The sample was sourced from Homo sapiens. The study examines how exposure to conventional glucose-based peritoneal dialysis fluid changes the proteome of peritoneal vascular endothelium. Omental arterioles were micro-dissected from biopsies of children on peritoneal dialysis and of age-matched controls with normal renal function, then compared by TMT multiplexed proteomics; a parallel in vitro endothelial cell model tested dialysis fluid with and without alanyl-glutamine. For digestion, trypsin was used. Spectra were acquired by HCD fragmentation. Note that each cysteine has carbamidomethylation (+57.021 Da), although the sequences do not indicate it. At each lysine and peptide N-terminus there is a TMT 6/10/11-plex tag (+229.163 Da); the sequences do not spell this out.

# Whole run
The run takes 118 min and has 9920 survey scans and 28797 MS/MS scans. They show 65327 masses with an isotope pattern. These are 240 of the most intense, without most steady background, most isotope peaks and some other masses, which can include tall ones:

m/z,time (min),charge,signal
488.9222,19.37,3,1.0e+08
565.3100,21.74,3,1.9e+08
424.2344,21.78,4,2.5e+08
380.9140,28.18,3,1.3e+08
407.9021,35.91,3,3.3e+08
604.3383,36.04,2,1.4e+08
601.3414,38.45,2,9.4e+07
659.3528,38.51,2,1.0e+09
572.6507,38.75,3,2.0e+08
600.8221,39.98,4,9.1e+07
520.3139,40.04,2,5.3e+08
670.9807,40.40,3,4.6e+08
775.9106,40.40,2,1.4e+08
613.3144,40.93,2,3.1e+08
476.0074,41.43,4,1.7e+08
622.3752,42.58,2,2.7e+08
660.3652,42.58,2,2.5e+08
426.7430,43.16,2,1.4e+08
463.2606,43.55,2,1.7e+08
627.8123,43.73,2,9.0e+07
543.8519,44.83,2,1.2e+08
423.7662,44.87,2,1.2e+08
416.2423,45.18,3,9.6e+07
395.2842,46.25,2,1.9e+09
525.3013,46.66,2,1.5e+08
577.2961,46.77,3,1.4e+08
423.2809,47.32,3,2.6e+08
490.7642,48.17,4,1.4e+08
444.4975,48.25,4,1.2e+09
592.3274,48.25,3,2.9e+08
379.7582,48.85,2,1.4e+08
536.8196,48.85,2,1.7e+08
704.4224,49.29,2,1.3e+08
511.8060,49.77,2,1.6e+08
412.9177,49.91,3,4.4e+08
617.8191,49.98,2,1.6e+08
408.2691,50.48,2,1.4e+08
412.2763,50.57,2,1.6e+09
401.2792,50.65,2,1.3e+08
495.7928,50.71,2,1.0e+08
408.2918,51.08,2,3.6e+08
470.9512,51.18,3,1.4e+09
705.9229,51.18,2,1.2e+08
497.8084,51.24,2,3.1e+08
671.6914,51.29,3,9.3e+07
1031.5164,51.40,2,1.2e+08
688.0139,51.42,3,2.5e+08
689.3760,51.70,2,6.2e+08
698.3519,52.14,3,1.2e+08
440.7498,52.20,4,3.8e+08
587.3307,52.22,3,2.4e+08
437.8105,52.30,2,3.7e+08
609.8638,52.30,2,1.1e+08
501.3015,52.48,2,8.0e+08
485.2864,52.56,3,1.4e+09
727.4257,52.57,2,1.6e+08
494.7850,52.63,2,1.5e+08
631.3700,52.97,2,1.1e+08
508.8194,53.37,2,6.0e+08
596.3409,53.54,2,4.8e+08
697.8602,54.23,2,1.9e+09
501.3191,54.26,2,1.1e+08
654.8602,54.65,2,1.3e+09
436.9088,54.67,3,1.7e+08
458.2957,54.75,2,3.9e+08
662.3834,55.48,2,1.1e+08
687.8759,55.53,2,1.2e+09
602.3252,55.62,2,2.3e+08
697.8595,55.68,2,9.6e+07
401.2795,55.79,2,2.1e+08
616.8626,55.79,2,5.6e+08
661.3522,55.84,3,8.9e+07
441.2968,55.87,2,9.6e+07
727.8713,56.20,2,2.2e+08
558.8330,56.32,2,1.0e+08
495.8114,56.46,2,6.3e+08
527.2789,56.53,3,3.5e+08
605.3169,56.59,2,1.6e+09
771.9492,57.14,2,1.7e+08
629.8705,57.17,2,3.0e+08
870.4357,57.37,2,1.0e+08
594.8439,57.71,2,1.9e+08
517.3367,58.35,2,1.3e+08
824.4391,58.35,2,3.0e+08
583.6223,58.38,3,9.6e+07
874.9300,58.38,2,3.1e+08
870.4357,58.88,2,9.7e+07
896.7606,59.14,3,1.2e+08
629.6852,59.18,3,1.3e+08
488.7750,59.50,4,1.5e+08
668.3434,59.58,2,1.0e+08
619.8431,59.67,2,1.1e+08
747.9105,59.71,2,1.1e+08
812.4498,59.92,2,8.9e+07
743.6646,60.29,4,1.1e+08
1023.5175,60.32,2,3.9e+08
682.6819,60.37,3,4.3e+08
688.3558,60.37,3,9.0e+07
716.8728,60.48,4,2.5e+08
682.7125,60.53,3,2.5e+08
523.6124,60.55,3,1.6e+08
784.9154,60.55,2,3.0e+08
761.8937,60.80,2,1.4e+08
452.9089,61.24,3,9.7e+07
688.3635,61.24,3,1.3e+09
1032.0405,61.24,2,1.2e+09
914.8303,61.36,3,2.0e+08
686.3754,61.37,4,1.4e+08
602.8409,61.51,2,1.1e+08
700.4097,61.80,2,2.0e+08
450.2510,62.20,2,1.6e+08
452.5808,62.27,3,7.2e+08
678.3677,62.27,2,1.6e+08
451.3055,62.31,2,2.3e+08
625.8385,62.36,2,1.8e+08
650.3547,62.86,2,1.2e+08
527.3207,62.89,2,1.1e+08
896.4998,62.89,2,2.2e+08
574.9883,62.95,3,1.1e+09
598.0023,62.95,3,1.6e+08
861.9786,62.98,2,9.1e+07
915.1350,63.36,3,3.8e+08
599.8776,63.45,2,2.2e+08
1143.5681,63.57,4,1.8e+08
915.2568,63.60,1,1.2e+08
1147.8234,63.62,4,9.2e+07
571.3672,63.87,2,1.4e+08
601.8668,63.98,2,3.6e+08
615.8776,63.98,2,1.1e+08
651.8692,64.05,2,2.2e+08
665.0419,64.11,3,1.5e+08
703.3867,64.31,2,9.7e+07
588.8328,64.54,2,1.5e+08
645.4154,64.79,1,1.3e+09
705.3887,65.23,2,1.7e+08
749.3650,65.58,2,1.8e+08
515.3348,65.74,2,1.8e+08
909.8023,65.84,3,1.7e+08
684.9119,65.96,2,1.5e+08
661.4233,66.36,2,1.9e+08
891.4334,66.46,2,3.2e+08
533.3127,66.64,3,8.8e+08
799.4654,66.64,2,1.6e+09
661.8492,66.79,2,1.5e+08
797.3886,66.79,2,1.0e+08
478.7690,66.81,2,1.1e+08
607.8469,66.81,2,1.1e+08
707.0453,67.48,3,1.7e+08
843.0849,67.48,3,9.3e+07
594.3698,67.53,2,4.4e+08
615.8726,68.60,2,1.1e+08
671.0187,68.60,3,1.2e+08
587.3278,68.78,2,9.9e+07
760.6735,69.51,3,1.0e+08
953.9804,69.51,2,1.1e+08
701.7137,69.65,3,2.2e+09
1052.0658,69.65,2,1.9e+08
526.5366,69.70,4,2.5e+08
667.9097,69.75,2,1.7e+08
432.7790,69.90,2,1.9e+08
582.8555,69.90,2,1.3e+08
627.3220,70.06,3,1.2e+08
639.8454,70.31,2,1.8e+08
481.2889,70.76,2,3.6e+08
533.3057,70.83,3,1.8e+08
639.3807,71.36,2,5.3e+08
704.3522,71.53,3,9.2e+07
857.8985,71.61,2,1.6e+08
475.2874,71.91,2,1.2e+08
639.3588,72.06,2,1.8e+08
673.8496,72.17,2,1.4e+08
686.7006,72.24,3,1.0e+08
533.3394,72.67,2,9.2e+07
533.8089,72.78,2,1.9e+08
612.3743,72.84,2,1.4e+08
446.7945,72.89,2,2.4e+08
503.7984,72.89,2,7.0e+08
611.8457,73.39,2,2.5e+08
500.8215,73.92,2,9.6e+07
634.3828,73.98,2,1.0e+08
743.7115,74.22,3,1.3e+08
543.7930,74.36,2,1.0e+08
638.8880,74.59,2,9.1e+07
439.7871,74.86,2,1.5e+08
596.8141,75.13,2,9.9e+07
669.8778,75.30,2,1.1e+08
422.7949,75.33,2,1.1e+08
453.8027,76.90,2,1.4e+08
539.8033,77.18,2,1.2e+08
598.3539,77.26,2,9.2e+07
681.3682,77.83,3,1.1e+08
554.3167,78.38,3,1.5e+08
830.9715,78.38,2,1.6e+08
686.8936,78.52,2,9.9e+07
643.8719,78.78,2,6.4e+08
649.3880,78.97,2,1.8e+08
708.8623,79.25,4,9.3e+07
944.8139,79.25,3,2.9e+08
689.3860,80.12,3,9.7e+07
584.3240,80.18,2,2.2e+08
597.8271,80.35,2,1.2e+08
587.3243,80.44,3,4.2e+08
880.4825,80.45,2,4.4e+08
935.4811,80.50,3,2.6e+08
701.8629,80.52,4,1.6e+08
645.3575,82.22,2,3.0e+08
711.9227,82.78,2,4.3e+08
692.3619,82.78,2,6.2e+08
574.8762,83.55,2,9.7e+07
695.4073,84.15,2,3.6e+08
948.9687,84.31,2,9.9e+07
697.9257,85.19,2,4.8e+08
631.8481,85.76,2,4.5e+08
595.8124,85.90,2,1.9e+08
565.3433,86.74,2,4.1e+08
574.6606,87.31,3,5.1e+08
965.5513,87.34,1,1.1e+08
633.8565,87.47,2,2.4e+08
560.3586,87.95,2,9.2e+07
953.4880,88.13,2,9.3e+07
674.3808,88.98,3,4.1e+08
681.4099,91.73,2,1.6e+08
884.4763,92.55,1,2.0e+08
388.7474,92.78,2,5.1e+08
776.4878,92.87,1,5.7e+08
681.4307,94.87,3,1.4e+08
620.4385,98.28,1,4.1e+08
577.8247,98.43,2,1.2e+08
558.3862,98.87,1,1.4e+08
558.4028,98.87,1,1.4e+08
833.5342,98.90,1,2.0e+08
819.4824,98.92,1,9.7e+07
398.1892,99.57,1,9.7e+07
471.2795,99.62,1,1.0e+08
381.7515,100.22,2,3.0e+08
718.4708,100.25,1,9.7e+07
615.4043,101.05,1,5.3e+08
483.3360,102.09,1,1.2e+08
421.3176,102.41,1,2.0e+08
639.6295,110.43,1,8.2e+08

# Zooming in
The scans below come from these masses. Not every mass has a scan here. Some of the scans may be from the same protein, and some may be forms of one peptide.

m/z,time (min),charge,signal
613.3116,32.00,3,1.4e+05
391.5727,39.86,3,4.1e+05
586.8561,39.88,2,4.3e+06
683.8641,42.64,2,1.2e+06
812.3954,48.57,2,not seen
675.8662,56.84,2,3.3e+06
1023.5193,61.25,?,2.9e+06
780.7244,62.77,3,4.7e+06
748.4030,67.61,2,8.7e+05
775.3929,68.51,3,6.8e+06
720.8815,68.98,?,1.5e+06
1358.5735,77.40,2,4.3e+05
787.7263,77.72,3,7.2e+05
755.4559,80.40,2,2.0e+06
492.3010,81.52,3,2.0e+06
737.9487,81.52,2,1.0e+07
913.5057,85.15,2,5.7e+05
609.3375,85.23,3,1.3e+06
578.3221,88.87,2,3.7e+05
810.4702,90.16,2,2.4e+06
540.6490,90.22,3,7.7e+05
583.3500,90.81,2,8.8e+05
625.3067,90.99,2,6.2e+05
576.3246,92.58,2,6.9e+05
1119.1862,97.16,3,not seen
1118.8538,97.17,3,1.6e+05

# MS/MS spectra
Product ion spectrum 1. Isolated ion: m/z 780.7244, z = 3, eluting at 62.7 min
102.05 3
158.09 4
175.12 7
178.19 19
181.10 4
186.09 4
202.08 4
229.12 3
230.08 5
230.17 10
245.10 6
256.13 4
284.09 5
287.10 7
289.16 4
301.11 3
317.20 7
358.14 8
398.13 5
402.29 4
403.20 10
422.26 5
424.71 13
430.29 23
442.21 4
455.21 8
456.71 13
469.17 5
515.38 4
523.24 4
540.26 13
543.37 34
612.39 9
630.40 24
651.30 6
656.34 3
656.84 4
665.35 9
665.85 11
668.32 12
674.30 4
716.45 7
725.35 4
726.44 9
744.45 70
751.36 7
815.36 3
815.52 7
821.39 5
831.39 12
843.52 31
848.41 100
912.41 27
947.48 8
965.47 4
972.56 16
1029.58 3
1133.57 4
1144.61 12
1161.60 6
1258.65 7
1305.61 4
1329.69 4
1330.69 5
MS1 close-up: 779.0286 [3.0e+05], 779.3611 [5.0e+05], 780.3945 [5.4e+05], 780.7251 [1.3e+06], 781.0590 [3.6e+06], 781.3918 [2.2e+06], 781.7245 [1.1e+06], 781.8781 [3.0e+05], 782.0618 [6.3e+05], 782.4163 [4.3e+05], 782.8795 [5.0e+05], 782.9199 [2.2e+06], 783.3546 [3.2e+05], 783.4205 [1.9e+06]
Peptide call: SLLSNVEGDNAVPM[Oxidation]QHNNR
Reliability: good, 90%
Next best: SLLSNVEGDNAVP[Oxidation]MQHNNR (speculative, 5%)
Protein: Carbonic anhydrase 1 (CA1, P00915)
Matched peaks for the first candidate: y7-64 = 848.41; b5 = 744.45; b3 = 543.37; b6 = 843.52; y7 = 912.41; b4 = 630.40; b2 = 430.29; b7 = 972.56; y7-64^2 = 424.71; y7^2 = 456.71; y4 = 540.26; b9 = 1144.61; y5 = 668.32; y3 = 403.20; tag ion = 230.17; b5-18 = 726.44; b4-18 = 612.39; int. GDNA = 358.14; y8-64 = 947.48; b10 = 1258.65; y6-64 = 751.36; b1 = 317.20; y1 = 175.12; a6 = 815.52; int. GDN = 287.10; a5 = 716.45; int. PM[Oxidation] = 245.10; y5-17 = 651.30; b11 isotope = 1330.69; int. DN = 230.08; a2 = 402.29; y4-17 = 523.24; int. SN = 202.08; int. NA = 186.09; b11 = 1329.69; y2 = 289.16; y1-17 = 158.09; a3 = 515.38; int. VE = 229.12; b8 = 1029.58; int. DNA = 301.11; imm. E = 102.05; y6 = 815.36

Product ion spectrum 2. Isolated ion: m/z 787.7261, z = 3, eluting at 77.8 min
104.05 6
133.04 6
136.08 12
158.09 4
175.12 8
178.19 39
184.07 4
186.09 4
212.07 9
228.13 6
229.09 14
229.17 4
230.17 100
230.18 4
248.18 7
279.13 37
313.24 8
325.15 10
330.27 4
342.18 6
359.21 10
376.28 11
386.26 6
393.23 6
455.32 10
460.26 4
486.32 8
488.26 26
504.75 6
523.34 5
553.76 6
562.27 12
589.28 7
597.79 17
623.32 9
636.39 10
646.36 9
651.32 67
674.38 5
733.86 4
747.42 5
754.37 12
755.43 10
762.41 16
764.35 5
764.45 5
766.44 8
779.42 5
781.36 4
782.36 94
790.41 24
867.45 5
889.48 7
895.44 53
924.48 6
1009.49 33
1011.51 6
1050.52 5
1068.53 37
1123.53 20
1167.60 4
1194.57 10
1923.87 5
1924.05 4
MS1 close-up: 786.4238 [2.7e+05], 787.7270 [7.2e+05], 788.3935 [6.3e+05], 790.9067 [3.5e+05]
Peptide call: EEYMLNNAVGSCQKPY
Reliability: firm, 99%
Protein: 3-hydroxyisobutyryl-CoA hydrolase, mitochondrial (HIBCH, Q6NVY1)
Matched peaks: tag ion = 230.17; b4 = 782.36; b3 = 651.32; b5 = 895.44; y7 = 1068.53; y2 = 279.13; b6 = 1009.49; b2 = 488.26; y12^2 = 790.41; b7 = 1123.53; int. NN = 229.09; a4 = 754.37; imm. Y = 136.08; y3 = 636.39; b8 = 1194.57; int. KP = 455.32; b1 = 359.21; int. CQK = 646.36; a3 = 623.32; int. QK = 486.32; int. LN = 228.13; imm. M = 104.05; imm. C(cam) = 133.04; y6 = 1011.51; int. LNN = 342.18; y5 = 924.48; a5 = 867.45; y7-18 = 1050.52; y4-17 = 747.42; b4-18 = 764.35; y4 = 764.45; a2 = 460.26; y11^2 = 733.86; int. NA = 186.09; y8 = 1167.60; int. NA-28 = 158.09

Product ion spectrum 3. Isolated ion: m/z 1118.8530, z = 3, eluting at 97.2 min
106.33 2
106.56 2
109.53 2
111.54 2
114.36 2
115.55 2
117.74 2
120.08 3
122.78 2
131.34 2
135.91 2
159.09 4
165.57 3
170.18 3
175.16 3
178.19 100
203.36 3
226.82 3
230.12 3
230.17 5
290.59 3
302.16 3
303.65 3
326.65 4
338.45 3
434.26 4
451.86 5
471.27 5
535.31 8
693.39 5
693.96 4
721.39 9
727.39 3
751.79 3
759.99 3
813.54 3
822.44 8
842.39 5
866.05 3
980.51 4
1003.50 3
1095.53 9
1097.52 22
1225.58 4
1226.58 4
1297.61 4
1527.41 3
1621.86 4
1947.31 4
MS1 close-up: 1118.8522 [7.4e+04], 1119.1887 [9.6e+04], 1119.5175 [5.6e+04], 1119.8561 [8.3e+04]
Peptide call: GFTWTTGDQDTAFTNWAQPASGGPCPAQR
Reliability: good, 90%
Protein: Endosialin (CD248, Q9HCU0)
Matched peaks: y11 = 1097.52; b8 = 1095.53; b4 = 721.39; b5 = 822.44; b3 = 535.31; y8 = 842.39; a4 = 693.39; y4 = 471.27; tag ion = 230.17; b2 = 434.26; imm. W = 159.09; b7 = 980.51; y12 isotope = 1226.58; y12 = 1225.58; imm. F = 120.08

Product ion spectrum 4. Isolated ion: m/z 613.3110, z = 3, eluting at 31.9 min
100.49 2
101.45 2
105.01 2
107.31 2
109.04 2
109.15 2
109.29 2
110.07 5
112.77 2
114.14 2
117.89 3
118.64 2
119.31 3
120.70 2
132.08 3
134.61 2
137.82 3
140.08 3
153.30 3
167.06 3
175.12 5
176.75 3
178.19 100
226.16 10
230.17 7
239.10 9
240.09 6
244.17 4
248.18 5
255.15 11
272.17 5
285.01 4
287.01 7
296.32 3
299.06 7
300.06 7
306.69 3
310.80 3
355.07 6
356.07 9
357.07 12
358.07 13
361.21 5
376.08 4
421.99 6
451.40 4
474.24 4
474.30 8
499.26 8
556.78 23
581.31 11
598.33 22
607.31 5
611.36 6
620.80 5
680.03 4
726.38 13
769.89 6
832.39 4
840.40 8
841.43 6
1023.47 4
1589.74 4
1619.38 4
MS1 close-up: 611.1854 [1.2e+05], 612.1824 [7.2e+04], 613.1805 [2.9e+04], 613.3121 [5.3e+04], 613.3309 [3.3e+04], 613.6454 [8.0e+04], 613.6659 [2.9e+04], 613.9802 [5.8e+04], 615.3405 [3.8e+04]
Peptide call: MLHDN[Deamidated]RNEPTQPR
Reliability: firm, 98%
Protein: PDZ and LIM domain protein 3 (PDLIM3, Q53GG5)
Matched peaks: y9^2 = 556.78; y5 = 598.33; b4 = 726.38; y2-17 = 255.15; b2 = 474.30; b6^2 = 499.26; tag ion = 230.17; b3 = 611.36; y7 = 841.43; imm. H = 110.07; y1 = 175.12; precursor-18^3 = 607.31; b1 = 361.21; b8^2 = 620.80; y2 = 272.17

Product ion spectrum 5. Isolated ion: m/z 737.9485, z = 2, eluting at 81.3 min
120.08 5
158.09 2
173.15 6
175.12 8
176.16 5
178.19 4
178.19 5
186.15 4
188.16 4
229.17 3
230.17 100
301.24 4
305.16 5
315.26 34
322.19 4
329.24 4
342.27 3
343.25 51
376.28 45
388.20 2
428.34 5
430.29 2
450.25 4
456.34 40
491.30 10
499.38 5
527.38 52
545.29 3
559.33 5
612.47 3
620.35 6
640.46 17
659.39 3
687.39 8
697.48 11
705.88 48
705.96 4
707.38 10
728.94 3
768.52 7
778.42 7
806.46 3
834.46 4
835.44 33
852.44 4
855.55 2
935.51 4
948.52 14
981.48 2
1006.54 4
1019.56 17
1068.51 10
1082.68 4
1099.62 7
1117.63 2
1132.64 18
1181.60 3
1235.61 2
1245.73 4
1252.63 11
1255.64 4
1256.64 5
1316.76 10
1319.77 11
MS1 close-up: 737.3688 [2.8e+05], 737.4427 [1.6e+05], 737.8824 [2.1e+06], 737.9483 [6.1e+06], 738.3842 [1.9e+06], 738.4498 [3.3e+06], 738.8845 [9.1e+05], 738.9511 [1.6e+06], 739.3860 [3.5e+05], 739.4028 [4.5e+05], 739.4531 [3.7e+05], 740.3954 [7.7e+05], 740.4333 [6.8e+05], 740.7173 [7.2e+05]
Peptide call: ILAIGASEDK
Reliability: firm, 99%
Protein: Dihydrolipoyllysine-residue acetyltransferase component of pyruvate dehydrogenase complex, mitochondrial (DLAT, P10515)
Matched peaks: tag ion = 230.17; b3 = 527.38; b1 = 343.25; y1 = 376.28; b2 = 456.34; a1 = 315.26; y6 = 835.44; y9 = 1132.64; y8 = 1019.56; b4 = 640.46; y7 = 948.52; b5 = 697.48; y2 = 491.30; y4 = 707.38; b9 = 1099.62; b6 = 768.52; y5 = 778.42; y3 = 620.35; a2 = 428.34; a3 = 499.38; a4 = 612.47; precursor-18^2 = 728.94; b7 = 855.55

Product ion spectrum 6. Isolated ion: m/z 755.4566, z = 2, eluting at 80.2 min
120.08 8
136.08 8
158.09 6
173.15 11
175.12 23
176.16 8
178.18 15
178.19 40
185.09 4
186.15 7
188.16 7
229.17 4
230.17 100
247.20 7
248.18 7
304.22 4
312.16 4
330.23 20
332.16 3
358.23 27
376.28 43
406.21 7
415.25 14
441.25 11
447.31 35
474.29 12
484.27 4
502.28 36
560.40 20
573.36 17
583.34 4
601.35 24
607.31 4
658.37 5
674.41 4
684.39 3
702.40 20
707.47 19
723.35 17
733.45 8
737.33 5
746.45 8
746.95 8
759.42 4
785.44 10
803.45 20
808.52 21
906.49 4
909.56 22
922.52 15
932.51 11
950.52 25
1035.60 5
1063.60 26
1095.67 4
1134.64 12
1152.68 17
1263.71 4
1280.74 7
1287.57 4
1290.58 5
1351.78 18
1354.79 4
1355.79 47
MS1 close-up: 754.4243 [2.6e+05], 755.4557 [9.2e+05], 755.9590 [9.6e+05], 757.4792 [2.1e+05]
Peptide call: QGSVTTFLAK
Reliability: firm, 99%
Protein: Fibulin-2 (FBLN2, P98095)
Matched peaks: tag ion = 230.17; y1 = 376.28; b3 = 502.28; y2 = 447.31; b1 = 358.23; b8 = 1063.60; b7 = 950.52; b4 = 601.35; y6 = 909.56; y5 = 808.52; b5 = 702.40; b6 = 803.45; a1 = 330.23; y3 = 560.40; y4 = 707.47; y9 = 1152.68; a4 = 573.36; a7 = 922.52; b2 = 415.25; a3 = 474.29; b9 = 1134.64; b7-18 = 932.51; b6-18 = 785.44; precursor-18^2 = 746.45; precursor-17^2 = 746.95; imm. F = 120.08; a8 = 1035.60; b3-18 = 484.27; a5 = 674.41; y8 = 1095.67; b4-18 = 583.34; b5-18 = 684.39

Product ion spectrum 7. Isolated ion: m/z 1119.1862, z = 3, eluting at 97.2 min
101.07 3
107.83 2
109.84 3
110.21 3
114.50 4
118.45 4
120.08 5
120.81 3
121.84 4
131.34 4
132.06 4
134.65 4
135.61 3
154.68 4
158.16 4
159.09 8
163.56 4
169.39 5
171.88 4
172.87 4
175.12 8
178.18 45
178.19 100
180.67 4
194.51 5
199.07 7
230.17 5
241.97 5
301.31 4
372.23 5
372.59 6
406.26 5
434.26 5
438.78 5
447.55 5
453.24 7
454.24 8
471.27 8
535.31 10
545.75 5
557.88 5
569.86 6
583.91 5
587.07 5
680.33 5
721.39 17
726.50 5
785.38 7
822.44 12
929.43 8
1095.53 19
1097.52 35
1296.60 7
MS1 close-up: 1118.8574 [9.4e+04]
Peptide call: GFTWTTGDQDTAFTNWAQPASGGPCPAQR with an M+1 precursor
Reliability: good, 85%
Protein: Endosialin (CD248, Q9HCU0)
Matched peaks: y11 = 1097.52; b8 = 1095.53; b4 = 721.39; b5 = 822.44; b3 = 535.31; y4-17 = 454.24; imm. W = 159.09; y1 = 175.12; y9 = 929.43; y4 = 471.27; y7 = 785.38; b2 = 434.26; tag ion = 230.17; a2 = 406.26; imm. F = 120.08; imm. Q = 101.07

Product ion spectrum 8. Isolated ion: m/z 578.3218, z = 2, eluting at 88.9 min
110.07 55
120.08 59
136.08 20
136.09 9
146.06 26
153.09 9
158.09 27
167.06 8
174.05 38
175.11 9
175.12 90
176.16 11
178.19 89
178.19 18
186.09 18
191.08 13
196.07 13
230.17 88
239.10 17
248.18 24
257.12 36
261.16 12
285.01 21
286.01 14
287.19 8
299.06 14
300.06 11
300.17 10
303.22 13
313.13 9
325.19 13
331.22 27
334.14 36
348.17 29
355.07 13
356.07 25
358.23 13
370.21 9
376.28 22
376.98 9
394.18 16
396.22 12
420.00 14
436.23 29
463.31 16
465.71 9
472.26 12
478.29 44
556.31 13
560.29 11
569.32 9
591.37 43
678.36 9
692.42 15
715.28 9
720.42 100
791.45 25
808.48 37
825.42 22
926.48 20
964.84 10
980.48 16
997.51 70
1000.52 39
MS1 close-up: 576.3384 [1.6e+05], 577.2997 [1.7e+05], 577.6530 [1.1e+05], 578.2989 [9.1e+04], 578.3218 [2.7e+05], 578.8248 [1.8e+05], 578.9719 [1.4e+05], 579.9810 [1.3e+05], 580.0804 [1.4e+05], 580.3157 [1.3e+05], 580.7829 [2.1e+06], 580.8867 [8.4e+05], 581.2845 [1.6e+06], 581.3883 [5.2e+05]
Peptide call: TFLEAW[Trp->Kynurenin]R
Reliability: good, 90%
Protein: Endosialin (CD248, Q9HCU0)
Matched peaks: b4 = 720.42; y1 = 175.12; tag ion = 230.17; imm. F = 120.08; b2 = 478.29; b3 = 591.37; y3 = 436.23; y2-17 = 348.17; y1-17 = 158.09; b1 = 331.22; b5 = 791.45; y6 = 825.42; a4 = 692.42; a1 = 303.22; y5 = 678.36; precursor-18^2 = 569.32

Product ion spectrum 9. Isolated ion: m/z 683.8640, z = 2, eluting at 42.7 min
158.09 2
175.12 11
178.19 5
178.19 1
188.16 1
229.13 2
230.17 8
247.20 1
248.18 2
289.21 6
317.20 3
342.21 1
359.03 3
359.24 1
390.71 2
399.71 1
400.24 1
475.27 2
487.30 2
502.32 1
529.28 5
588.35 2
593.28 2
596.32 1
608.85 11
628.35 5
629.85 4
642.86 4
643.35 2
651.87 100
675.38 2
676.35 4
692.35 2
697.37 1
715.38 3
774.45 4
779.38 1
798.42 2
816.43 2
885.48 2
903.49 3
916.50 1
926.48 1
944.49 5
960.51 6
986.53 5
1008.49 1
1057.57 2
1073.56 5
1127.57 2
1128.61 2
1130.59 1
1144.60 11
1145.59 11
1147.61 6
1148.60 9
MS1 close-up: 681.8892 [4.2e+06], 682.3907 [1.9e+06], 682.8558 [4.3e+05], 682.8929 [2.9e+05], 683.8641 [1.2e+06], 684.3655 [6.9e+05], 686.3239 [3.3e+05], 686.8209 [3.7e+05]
Peptide call: SM[Oxidation]EVSTQLAR
Reliability: firm, 99%
Protein: Structural maintenance of chromosomes protein 3 (SMC3, Q9UQE7)
Matched peaks: precursor-64^2 = 651.87; y1 = 175.12; tag ion = 230.17; a1 = 289.21; y9-64 = 986.53; b7-64 = 944.49; b3-64 = 529.28; b4-64 = 628.35; y7 = 774.45; y8 = 903.49; b5-64 = 715.38; b1 = 317.20; y6 = 675.38; y2-17 = 229.13; b8-64 = 1057.57; y4 = 487.30; b6-64 = 816.43; b4 = 692.35; y5 = 588.35; y1-17 = 158.09; b3 = 593.28; b9-64 = 1128.61; y8-18 = 885.48; b7 = 1008.49; b5 = 779.38; y3-17 = 342.21; b2-64 = 400.24; y3 = 359.24

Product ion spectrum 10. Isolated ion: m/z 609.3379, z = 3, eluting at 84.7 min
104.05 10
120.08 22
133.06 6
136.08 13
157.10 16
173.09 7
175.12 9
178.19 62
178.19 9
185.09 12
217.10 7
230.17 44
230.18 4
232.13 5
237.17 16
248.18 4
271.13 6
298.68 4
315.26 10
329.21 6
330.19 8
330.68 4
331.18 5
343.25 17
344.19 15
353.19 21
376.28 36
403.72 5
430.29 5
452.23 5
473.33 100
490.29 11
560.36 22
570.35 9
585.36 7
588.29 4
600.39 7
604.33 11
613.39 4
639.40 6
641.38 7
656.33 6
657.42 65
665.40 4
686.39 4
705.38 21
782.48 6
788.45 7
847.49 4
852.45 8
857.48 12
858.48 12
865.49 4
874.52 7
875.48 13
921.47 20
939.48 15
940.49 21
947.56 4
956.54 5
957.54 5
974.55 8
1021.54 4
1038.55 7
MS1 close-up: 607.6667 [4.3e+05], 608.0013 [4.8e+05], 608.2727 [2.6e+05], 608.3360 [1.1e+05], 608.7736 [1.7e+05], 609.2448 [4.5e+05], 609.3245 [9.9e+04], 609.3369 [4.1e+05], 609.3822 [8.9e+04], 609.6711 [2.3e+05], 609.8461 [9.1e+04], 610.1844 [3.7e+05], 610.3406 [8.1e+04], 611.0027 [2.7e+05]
Peptide call: IM[Oxidation]NTFSVMPSPK
Reliability: firm, 99%
Protein: Tubulin beta-2A chain (TUBB2A, Q13885) (or a close relative)
Matched peaks: y2 = 473.33; y4 = 657.42; tag ion = 230.17; y1 = 376.28; y3 = 560.36; imm. F = 120.08; b4 = 705.38; b6-18 = 921.47; b1 = 343.25; int. PS-28 = 157.10; y2^2 = 237.17; b6 = 939.48; b6-64 = 875.48; int. PS = 185.09; b2 = 490.29; b3 = 604.33; imm. M = 104.05; a1 = 315.26; b5 = 852.45; y7 = 974.55; y5 = 788.45; b4-64 = 641.38; b7 = 1038.55; y4^2 = 329.21; y4-18 = 639.40; y7-17 = 957.54; y7-18 = 956.54

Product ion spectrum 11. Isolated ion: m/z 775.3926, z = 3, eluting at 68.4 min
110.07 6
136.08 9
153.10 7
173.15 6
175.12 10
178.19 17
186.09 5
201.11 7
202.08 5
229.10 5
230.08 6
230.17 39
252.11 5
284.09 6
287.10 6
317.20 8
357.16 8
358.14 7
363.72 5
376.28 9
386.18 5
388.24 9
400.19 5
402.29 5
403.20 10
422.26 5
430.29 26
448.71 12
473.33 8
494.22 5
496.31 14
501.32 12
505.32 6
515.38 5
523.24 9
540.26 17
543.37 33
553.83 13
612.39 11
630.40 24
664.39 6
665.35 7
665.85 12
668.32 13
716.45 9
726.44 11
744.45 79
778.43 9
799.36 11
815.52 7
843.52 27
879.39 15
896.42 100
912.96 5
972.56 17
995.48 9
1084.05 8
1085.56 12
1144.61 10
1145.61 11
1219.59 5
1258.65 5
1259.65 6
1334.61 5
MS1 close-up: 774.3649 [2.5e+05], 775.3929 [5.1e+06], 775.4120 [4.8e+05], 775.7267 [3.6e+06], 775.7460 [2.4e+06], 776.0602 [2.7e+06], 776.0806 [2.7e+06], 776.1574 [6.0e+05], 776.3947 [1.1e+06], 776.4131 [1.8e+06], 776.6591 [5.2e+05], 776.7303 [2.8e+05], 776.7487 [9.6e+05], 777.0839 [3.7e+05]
Relative to scan 1, this peptide measures about 16.00 Da lighter. The peaks in common include that scan's b6, b7, b9, b10, y1, y3, y4 and y5. Moved by the same mass, divided by the ion's charge: scan 1's y6 to 799.36, y7 to 896.42, y7^2 to 448.71.
Peptide call: SLLSNVEGDNAVPMQHNNR
Reliability: firm, 99%
Protein: Carbonic anhydrase 1 (CA1, P00915)
Matched peaks: y7 = 896.42; b5 = 744.45; tag ion = 230.17; b3 = 543.37; b6 = 843.52; b2 = 430.29; b4 = 630.40; y4 = 540.26; b7 = 972.56; y7-17 = 879.39; y5 = 668.32; y7^2 = 448.71; b4-18 = 612.39; b9 isotope = 1145.61; y6 = 799.36; b5-18 = 726.44; b9 = 1144.61; y3 = 403.20; y1 = 175.12; y8 = 995.48; y4-17 = 523.24; a5 = 716.45; int. PMQ = 357.16; b1 = 317.20; int. GDNA = 358.14; a6 = 815.52; int. PM-28 = 201.11; imm. H = 110.07; b10 isotope = 1259.65; int. GDN = 287.10; int. DN = 230.08; b10 = 1258.65; int. NA = 186.09; a2 = 402.29; a3 = 515.38; int. PM = 229.10; y3-17 = 386.18; y12-18 = 1334.61; int. PMQH = 494.22; int. HN = 252.11; y6^2 = 400.19; int. SN = 202.08

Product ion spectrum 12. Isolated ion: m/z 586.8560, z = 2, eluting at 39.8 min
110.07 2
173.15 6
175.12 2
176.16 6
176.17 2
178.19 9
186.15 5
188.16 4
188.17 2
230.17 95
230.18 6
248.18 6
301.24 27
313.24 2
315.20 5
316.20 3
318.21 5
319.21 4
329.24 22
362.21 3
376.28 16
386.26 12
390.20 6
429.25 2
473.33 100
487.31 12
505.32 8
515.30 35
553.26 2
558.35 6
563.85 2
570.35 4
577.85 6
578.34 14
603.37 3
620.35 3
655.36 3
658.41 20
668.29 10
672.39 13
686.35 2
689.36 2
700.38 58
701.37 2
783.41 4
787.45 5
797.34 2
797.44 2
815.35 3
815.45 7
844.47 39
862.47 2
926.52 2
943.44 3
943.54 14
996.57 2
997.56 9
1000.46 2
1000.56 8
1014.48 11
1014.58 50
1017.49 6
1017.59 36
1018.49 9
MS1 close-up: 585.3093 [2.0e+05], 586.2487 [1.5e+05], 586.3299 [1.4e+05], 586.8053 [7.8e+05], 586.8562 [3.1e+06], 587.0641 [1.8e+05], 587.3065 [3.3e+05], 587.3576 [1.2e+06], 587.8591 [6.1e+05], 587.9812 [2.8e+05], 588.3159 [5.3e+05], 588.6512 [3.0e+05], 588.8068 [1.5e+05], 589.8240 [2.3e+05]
Peptide call: VGEANPK
Reliability: good, 95%
Protein: Carbonic anhydrase 1 (CA1, P00915)
Matched peaks: y2 = 473.33; tag ion = 230.17; b5 = 700.38; y6 = 844.47; b3 = 515.30; a1 = 301.24; b1 = 329.24; y4 = 658.41; y1 = 376.28; precursor-17^2 = 578.34; a5 = 672.39; a3 = 487.31; b2 = 386.26; precursor-18^2 = 577.85; y5 = 787.45; y3-17 = 570.35; b6 = 797.44

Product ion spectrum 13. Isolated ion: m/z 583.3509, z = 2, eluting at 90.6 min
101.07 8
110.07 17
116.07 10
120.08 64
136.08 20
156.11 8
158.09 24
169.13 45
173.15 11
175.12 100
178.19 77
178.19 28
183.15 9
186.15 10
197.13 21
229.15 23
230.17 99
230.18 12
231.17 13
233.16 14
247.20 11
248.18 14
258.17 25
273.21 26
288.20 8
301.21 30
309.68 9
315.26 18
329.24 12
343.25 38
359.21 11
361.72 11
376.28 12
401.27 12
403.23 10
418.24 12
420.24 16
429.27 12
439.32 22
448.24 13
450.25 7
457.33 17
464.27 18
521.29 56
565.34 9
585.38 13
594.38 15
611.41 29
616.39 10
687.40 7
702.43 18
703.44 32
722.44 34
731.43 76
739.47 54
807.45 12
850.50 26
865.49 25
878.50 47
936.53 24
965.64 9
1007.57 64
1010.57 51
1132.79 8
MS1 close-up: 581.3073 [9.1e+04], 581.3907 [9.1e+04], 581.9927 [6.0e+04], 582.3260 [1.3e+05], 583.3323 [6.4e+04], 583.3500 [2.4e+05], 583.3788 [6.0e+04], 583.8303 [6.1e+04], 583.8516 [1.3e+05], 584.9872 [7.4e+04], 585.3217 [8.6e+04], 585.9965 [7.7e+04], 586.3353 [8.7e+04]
Peptide call: AYGPLFLR
Reliability: firm, 98%
Protein: Matrix remodeling-associated protein 8 (MXRA8, Q9BRK3)
Matched peaks: y1 = 175.12; tag ion = 230.17; b5 = 731.43; imm. F = 120.08; b3 = 521.29; b6 = 878.50; a5 = 703.44; b1 = 301.21; a6 = 850.50; a1 = 273.21; y7 = 865.49; y1-17 = 158.09; imm. Y = 136.08; y6 = 702.43; b2 = 464.27; y3-17 = 418.24; y2 = 288.20

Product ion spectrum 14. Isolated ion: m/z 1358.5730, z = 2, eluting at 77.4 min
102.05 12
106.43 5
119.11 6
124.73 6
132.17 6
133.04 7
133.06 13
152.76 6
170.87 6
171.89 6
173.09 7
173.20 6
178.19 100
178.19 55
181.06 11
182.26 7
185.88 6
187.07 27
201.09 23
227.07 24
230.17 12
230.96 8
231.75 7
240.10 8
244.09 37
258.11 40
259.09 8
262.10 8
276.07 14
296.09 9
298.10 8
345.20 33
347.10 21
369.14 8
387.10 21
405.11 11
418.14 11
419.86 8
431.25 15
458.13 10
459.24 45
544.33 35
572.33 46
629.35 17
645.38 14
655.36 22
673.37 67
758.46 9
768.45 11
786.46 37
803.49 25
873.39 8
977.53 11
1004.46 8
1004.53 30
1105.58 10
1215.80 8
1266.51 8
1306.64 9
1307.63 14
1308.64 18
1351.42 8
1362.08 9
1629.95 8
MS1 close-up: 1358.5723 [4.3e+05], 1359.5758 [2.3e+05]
Peptide call: DNLTLW[Dioxidation]TSDSAGEECDAAEGAEN
Reliability: tentative, 40%
Protein: 14-3-3 protein theta (YWHAQ, P27348), if the peptide is right
Matched peaks: b4 = 673.37; b3 = 572.33; b2 = 459.24; int. AGE = 258.11; b5 = 786.46; y2-18 = 244.09; a3 = 544.33; b1 = 345.20; b6 = 1004.53; b4-18 = 655.36; int. CDA = 347.10; int. ECD-18 = 387.10; b9 isotope = 1308.64; a2 = 431.25; a4 = 645.38; b9 = 1307.63; y1 = 133.06; tag ion = 230.17; imm. E = 102.05; int. ECD = 405.11; int. CDAA = 418.14; b5-18 = 768.45; b7 = 1105.58; a5 = 758.46; int. AGE-18 = 240.10; y2 = 262.10; imm. C(cam) = 133.04

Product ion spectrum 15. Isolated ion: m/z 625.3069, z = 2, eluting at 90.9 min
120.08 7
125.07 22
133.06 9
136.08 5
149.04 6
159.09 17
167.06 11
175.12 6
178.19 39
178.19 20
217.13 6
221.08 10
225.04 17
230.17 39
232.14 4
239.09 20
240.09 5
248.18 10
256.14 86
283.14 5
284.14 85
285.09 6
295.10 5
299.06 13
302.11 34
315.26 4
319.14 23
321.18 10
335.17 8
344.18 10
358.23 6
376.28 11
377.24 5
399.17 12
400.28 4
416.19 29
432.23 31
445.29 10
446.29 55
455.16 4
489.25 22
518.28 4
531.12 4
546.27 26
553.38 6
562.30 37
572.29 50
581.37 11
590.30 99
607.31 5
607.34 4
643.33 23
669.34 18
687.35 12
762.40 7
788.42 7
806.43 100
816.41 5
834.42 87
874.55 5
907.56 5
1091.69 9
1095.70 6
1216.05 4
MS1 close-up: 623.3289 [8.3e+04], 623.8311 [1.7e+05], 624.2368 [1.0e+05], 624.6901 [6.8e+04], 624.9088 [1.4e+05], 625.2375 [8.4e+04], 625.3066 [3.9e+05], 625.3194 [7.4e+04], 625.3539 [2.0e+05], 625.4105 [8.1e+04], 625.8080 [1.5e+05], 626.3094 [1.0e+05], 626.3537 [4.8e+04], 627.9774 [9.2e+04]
Peptide call: SDGTPFPWN
Reliability: firm, 99%
Protein: Endoplasmic reticulum aminopeptidase 1 (ERAP1, Q9NZ08)
Matched peaks: a6 = 806.43; b4 = 590.30; b6 = 834.42; b4-18 = 572.29; tag ion = 230.17; a4 = 562.30; y2-17 = 302.11; b2 = 432.23; y3 = 416.19; y2 = 319.14; b3 = 489.25; b5-18 = 669.34; imm. W = 159.09; b5 = 687.35; y3-17 = 399.17; y1 = 133.06; imm. F = 120.08; b6-18 = 816.41

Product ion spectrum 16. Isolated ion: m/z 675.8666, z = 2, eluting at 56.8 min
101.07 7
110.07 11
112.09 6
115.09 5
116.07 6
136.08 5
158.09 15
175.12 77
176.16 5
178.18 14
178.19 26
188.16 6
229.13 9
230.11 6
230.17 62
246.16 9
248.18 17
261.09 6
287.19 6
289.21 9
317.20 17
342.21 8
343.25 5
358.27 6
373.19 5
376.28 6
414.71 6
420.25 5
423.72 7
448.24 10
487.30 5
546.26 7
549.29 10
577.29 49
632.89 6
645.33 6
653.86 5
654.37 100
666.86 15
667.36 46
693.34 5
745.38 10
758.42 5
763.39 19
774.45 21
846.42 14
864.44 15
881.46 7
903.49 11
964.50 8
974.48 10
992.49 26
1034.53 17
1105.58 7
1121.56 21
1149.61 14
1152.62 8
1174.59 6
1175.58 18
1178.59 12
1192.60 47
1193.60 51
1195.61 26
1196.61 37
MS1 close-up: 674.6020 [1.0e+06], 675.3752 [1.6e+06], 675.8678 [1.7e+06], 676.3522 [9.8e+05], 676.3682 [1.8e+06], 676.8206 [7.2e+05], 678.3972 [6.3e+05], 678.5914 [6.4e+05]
Compared with scan 9, this peptide measures about 15.99 Da lighter. The peaks in common include scan 9's b1, y1, y4, y7 and y8. Moved by the same mass: that scan's b3 to 577.29, b5 to 763.39, b7 to 992.49.
Peptide call: SMEVSTQLAR
Reliability: firm, 99%
Protein: Structural maintenance of chromosomes protein 3 (SMC3, Q9UQE7)
Matched peaks: y1 = 175.12; tag ion = 230.17; b3 = 577.29; b7 = 992.49; y7 = 774.45; b5 = 763.39; y9 = 1034.53; b1 = 317.20; y1-17 = 158.09; b6 = 864.44; precursor-18^2 = 666.86; b6-18 = 846.42; y8 = 903.49; b5-18 = 745.38; a3 = 549.29; b7-18 = 974.48; b2 = 448.24; y2-17 = 229.13; y2 = 246.16; a1 = 289.21; y3-17 = 342.21; a7 = 964.50; imm. Q = 101.07; b8 = 1105.58; imm. R-17 = 112.09; int. TQ = 230.11; int. ME = 261.09; y4 = 487.30; a2 = 420.25

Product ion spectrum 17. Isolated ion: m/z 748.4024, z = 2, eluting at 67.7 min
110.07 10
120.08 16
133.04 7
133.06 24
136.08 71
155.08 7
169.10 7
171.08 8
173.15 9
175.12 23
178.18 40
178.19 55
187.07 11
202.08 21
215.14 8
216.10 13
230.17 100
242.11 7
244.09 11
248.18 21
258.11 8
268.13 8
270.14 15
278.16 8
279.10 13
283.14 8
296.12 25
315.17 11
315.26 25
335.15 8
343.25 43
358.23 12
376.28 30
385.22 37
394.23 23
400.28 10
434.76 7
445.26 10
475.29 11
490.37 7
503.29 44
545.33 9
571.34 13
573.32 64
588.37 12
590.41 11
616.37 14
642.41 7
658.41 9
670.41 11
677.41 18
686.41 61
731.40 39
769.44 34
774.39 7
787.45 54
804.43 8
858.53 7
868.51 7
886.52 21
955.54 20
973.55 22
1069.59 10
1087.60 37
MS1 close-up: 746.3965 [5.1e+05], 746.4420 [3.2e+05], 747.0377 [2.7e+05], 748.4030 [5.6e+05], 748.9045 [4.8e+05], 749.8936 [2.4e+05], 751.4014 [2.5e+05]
Peptide call: QSQITVSNIYN
Reliability: firm, 99%
Protein: Isoform 2 of Filamin A-interacting protein 1-like (FILIP1L, Q4L180-2) (or a close relative)
Matched peaks: tag ion = 230.17; imm. Y = 136.08; b3 = 573.32; b4 = 686.41; b5 = 787.45; b8 = 1087.60; b5-18 = 769.44; y2 = 296.12; y1 = 133.06; b7 = 973.55; b6 = 886.52; b7-18 = 955.54; y2-17 = 279.10; b1 = 358.23; int. SNI = 315.17; b2 = 445.26; b8-18 = 1069.59; a4 = 658.41; a3 = 545.33; a6 = 858.53; b6-18 = 868.51

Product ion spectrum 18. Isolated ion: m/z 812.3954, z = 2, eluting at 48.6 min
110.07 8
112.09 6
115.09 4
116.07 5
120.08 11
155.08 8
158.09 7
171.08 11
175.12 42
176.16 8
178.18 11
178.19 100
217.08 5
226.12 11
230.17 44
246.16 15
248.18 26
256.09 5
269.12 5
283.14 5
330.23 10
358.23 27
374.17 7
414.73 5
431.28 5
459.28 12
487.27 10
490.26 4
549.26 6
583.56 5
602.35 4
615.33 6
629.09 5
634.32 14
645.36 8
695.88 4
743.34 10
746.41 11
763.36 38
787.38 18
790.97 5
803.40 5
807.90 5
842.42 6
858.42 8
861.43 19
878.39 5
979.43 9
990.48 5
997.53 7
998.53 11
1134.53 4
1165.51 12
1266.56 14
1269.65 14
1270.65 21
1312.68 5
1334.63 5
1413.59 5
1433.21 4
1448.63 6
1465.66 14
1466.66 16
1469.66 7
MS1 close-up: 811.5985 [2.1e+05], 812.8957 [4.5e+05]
Peptide call: QTWTDEGSVSER
Reliability: firm, 99%
Protein: Endoplasmic reticulum aminopeptidase 1 (ERAP1, Q9NZ08)
Matched peaks: tag ion = 230.17; y1 = 175.12; y7 = 763.36; b1 = 358.23; b5 = 861.43; y6 = 634.32; y11 = 1266.56; b2 = 459.28; y10 = 1165.51; b4 = 746.41; a1 = 330.23; y9 = 979.43; b3 = 645.36; y1-17 = 158.09; y3-17 = 374.17; imm. R-17 = 112.09; precursor-18^2 = 803.40; y8 = 878.39; b6 = 990.48; a2 = 431.28; b8 = 1134.53
Apparently also in the isolation window: EQAGGDATENFEDVGHSTDAR [z=3] - y2 = 246.16; b2 = 487.27; y5 = 549.26; b4 = 615.33; y7 = 743.34; b6 = 787.38; b7 = 858.42

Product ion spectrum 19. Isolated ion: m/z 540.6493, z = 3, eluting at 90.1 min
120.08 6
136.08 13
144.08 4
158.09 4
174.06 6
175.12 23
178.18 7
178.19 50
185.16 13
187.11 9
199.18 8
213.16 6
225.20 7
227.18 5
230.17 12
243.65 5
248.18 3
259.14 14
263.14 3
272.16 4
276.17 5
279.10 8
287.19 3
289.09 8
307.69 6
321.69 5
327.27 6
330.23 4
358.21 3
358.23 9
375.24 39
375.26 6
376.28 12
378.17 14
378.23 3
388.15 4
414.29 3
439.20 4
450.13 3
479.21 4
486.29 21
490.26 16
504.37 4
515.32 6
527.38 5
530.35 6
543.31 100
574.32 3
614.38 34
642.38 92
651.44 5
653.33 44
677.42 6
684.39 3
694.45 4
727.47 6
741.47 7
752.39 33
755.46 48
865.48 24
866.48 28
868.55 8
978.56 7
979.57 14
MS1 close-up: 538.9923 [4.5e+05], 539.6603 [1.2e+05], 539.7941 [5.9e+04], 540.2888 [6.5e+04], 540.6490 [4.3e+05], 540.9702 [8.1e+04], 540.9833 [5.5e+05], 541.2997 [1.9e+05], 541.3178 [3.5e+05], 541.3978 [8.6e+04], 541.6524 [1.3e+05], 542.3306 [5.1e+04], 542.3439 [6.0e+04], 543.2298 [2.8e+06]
Peptide call: GAQGVILVYDVTR
Reliability: firm, 99%
Protein: Ras-related protein Rab-18 (RAB18, Q9NP72)
Matched peaks: b4 = 543.31; b5 = 642.38; b6 = 755.46; y5 = 653.33; y3 = 375.24; a5 = 614.38; y6 = 752.39; y7 = 865.48; y1 = 175.12; b3 = 486.29; y4 = 490.26; int. VYD = 378.17; y2-17 = 259.14; int. VI-28 = 185.16; imm. Y = 136.08; tag ion = 230.17; b2 = 358.23; int. IL-28 = 199.18; int. YD = 279.10; b7 = 868.55; y8 = 978.56; a4 = 515.32; int. VI = 213.16; a6 = 727.47; int. IL = 227.18; y2 = 276.17; y1-17 = 158.09; a2 = 330.23; int. YDVT = 479.21; int. VY = 263.14; b1 = 287.19; y3-17 = 358.21

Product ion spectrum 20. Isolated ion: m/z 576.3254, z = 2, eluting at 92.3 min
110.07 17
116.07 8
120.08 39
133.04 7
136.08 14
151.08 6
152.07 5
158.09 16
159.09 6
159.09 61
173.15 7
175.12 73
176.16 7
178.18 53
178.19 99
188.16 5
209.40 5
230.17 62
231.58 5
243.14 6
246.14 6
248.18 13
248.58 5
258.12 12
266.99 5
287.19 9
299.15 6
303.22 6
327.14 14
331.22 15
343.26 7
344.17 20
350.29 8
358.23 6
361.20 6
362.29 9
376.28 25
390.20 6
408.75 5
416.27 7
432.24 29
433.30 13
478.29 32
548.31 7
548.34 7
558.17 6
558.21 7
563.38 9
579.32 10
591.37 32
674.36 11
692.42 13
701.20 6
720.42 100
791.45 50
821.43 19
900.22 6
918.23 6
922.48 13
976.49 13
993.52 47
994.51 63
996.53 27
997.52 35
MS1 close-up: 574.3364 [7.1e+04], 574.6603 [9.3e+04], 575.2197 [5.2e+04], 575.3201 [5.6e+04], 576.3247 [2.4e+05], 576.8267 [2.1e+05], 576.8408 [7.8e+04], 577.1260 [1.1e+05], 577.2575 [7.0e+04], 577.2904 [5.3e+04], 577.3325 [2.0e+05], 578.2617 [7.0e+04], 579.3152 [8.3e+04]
Relative to scan 8, this peptide measures about 3.99 Da lighter. The peaks in common include scan 8's b1, b2, b3, b4, b5 and y1. Moved by the same mass: that scan's y3 to 432.24, y5 to 674.36, y6 to 821.43.
Peptide call: TFLEAWR
Reliability: firm, 99%
Protein: Endosialin (CD248, Q9HCU0)
Matched peaks: b4 = 720.42; y1 = 175.12; tag ion = 230.17; imm. W = 159.09; b5 = 791.45; imm. F = 120.08; b3 = 591.37; b2 = 478.29; y3 = 432.24; y2-17 = 344.17; y6 = 821.43; y1-17 = 158.09; b1 = 331.22; a4 = 692.42; int. AW = 258.12; y5 = 674.36; a3 = 563.38; int. FLE = 390.20; a1 = 303.22; y2 = 361.20; int. LE = 243.14

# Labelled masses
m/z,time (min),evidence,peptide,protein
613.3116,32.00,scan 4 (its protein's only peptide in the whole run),MLHDN[Deamidated]RNEPTQPR,PDLIM3 (rests on one peptide)
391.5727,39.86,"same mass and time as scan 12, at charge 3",VGEANPK,CA1
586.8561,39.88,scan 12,VGEANPK,CA1
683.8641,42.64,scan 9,SM[Oxidation]EVSTQLAR,SMC3
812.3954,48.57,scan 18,QTWTDEGSVSER,ERAP1
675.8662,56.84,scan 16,SMEVSTQLAR,SMC3
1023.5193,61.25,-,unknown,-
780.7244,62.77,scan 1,SLLSNVEGDNAVPM[Oxidation]QHNNR (site uncertain),CA1
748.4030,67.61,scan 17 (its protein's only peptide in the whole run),QSQITVSNIYN,FILIP1L (or a close relative) (rests on one peptide)
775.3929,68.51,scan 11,SLLSNVEGDNAVPMQHNNR,CA1
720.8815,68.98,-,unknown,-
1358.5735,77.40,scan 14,DNLTLW[Dioxidation]TSDSAGEECDAAEGAEN (only a guess),"YWHAQ, if the peptide is right"
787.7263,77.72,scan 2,EEYMLNNAVGSCQKPY,HIBCH
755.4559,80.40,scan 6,QGSVTTFLAK,FBLN2
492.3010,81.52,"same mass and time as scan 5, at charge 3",ILAIGASEDK,DLAT
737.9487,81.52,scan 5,ILAIGASEDK,DLAT
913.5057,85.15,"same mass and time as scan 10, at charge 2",IM[Oxidation]NTFSVMPSPK,TUBB2A (or a close relative)
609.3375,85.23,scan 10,IM[Oxidation]NTFSVMPSPK,TUBB2A (or a close relative)
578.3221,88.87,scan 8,TFLEAW[Trp->Kynurenin]R,CD248
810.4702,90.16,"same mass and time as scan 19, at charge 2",GAQGVILVYDVTR,RAB18
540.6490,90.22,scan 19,GAQGVILVYDVTR,RAB18
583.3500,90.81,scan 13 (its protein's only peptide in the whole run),AYGPLFLR,MXRA8 (rests on one peptide)
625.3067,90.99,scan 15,SDGTPFPWN,ERAP1
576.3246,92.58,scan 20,TFLEAWR,CD248
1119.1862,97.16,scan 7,GFTWTTGDQDTAFTNWAQPASGGPCPAQR with an M+1 precursor,CD248
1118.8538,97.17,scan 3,GFTWTTGDQDTAFTNWAQPASGGPCPAQR,CD248

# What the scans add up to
- Scans 1, 11 and 12: 2 peptides of Carbonic anhydrase 1 (CA1, P00915). These scans cover residues 151-157 and 229-247 of its 261 residues.
- Scans 3, 7, 8 and 20: 2 peptides of Endosialin (CD248, Q9HCU0). These scans cover residues 43-49 and 102-130 of its 757 residues.
- Scans 15 and 18: 2 peptides of Endoplasmic reticulum aminopeptidase 1 (ERAP1, Q9NZ08). These scans cover residues 42-50 and 714-725 of its 941 residues.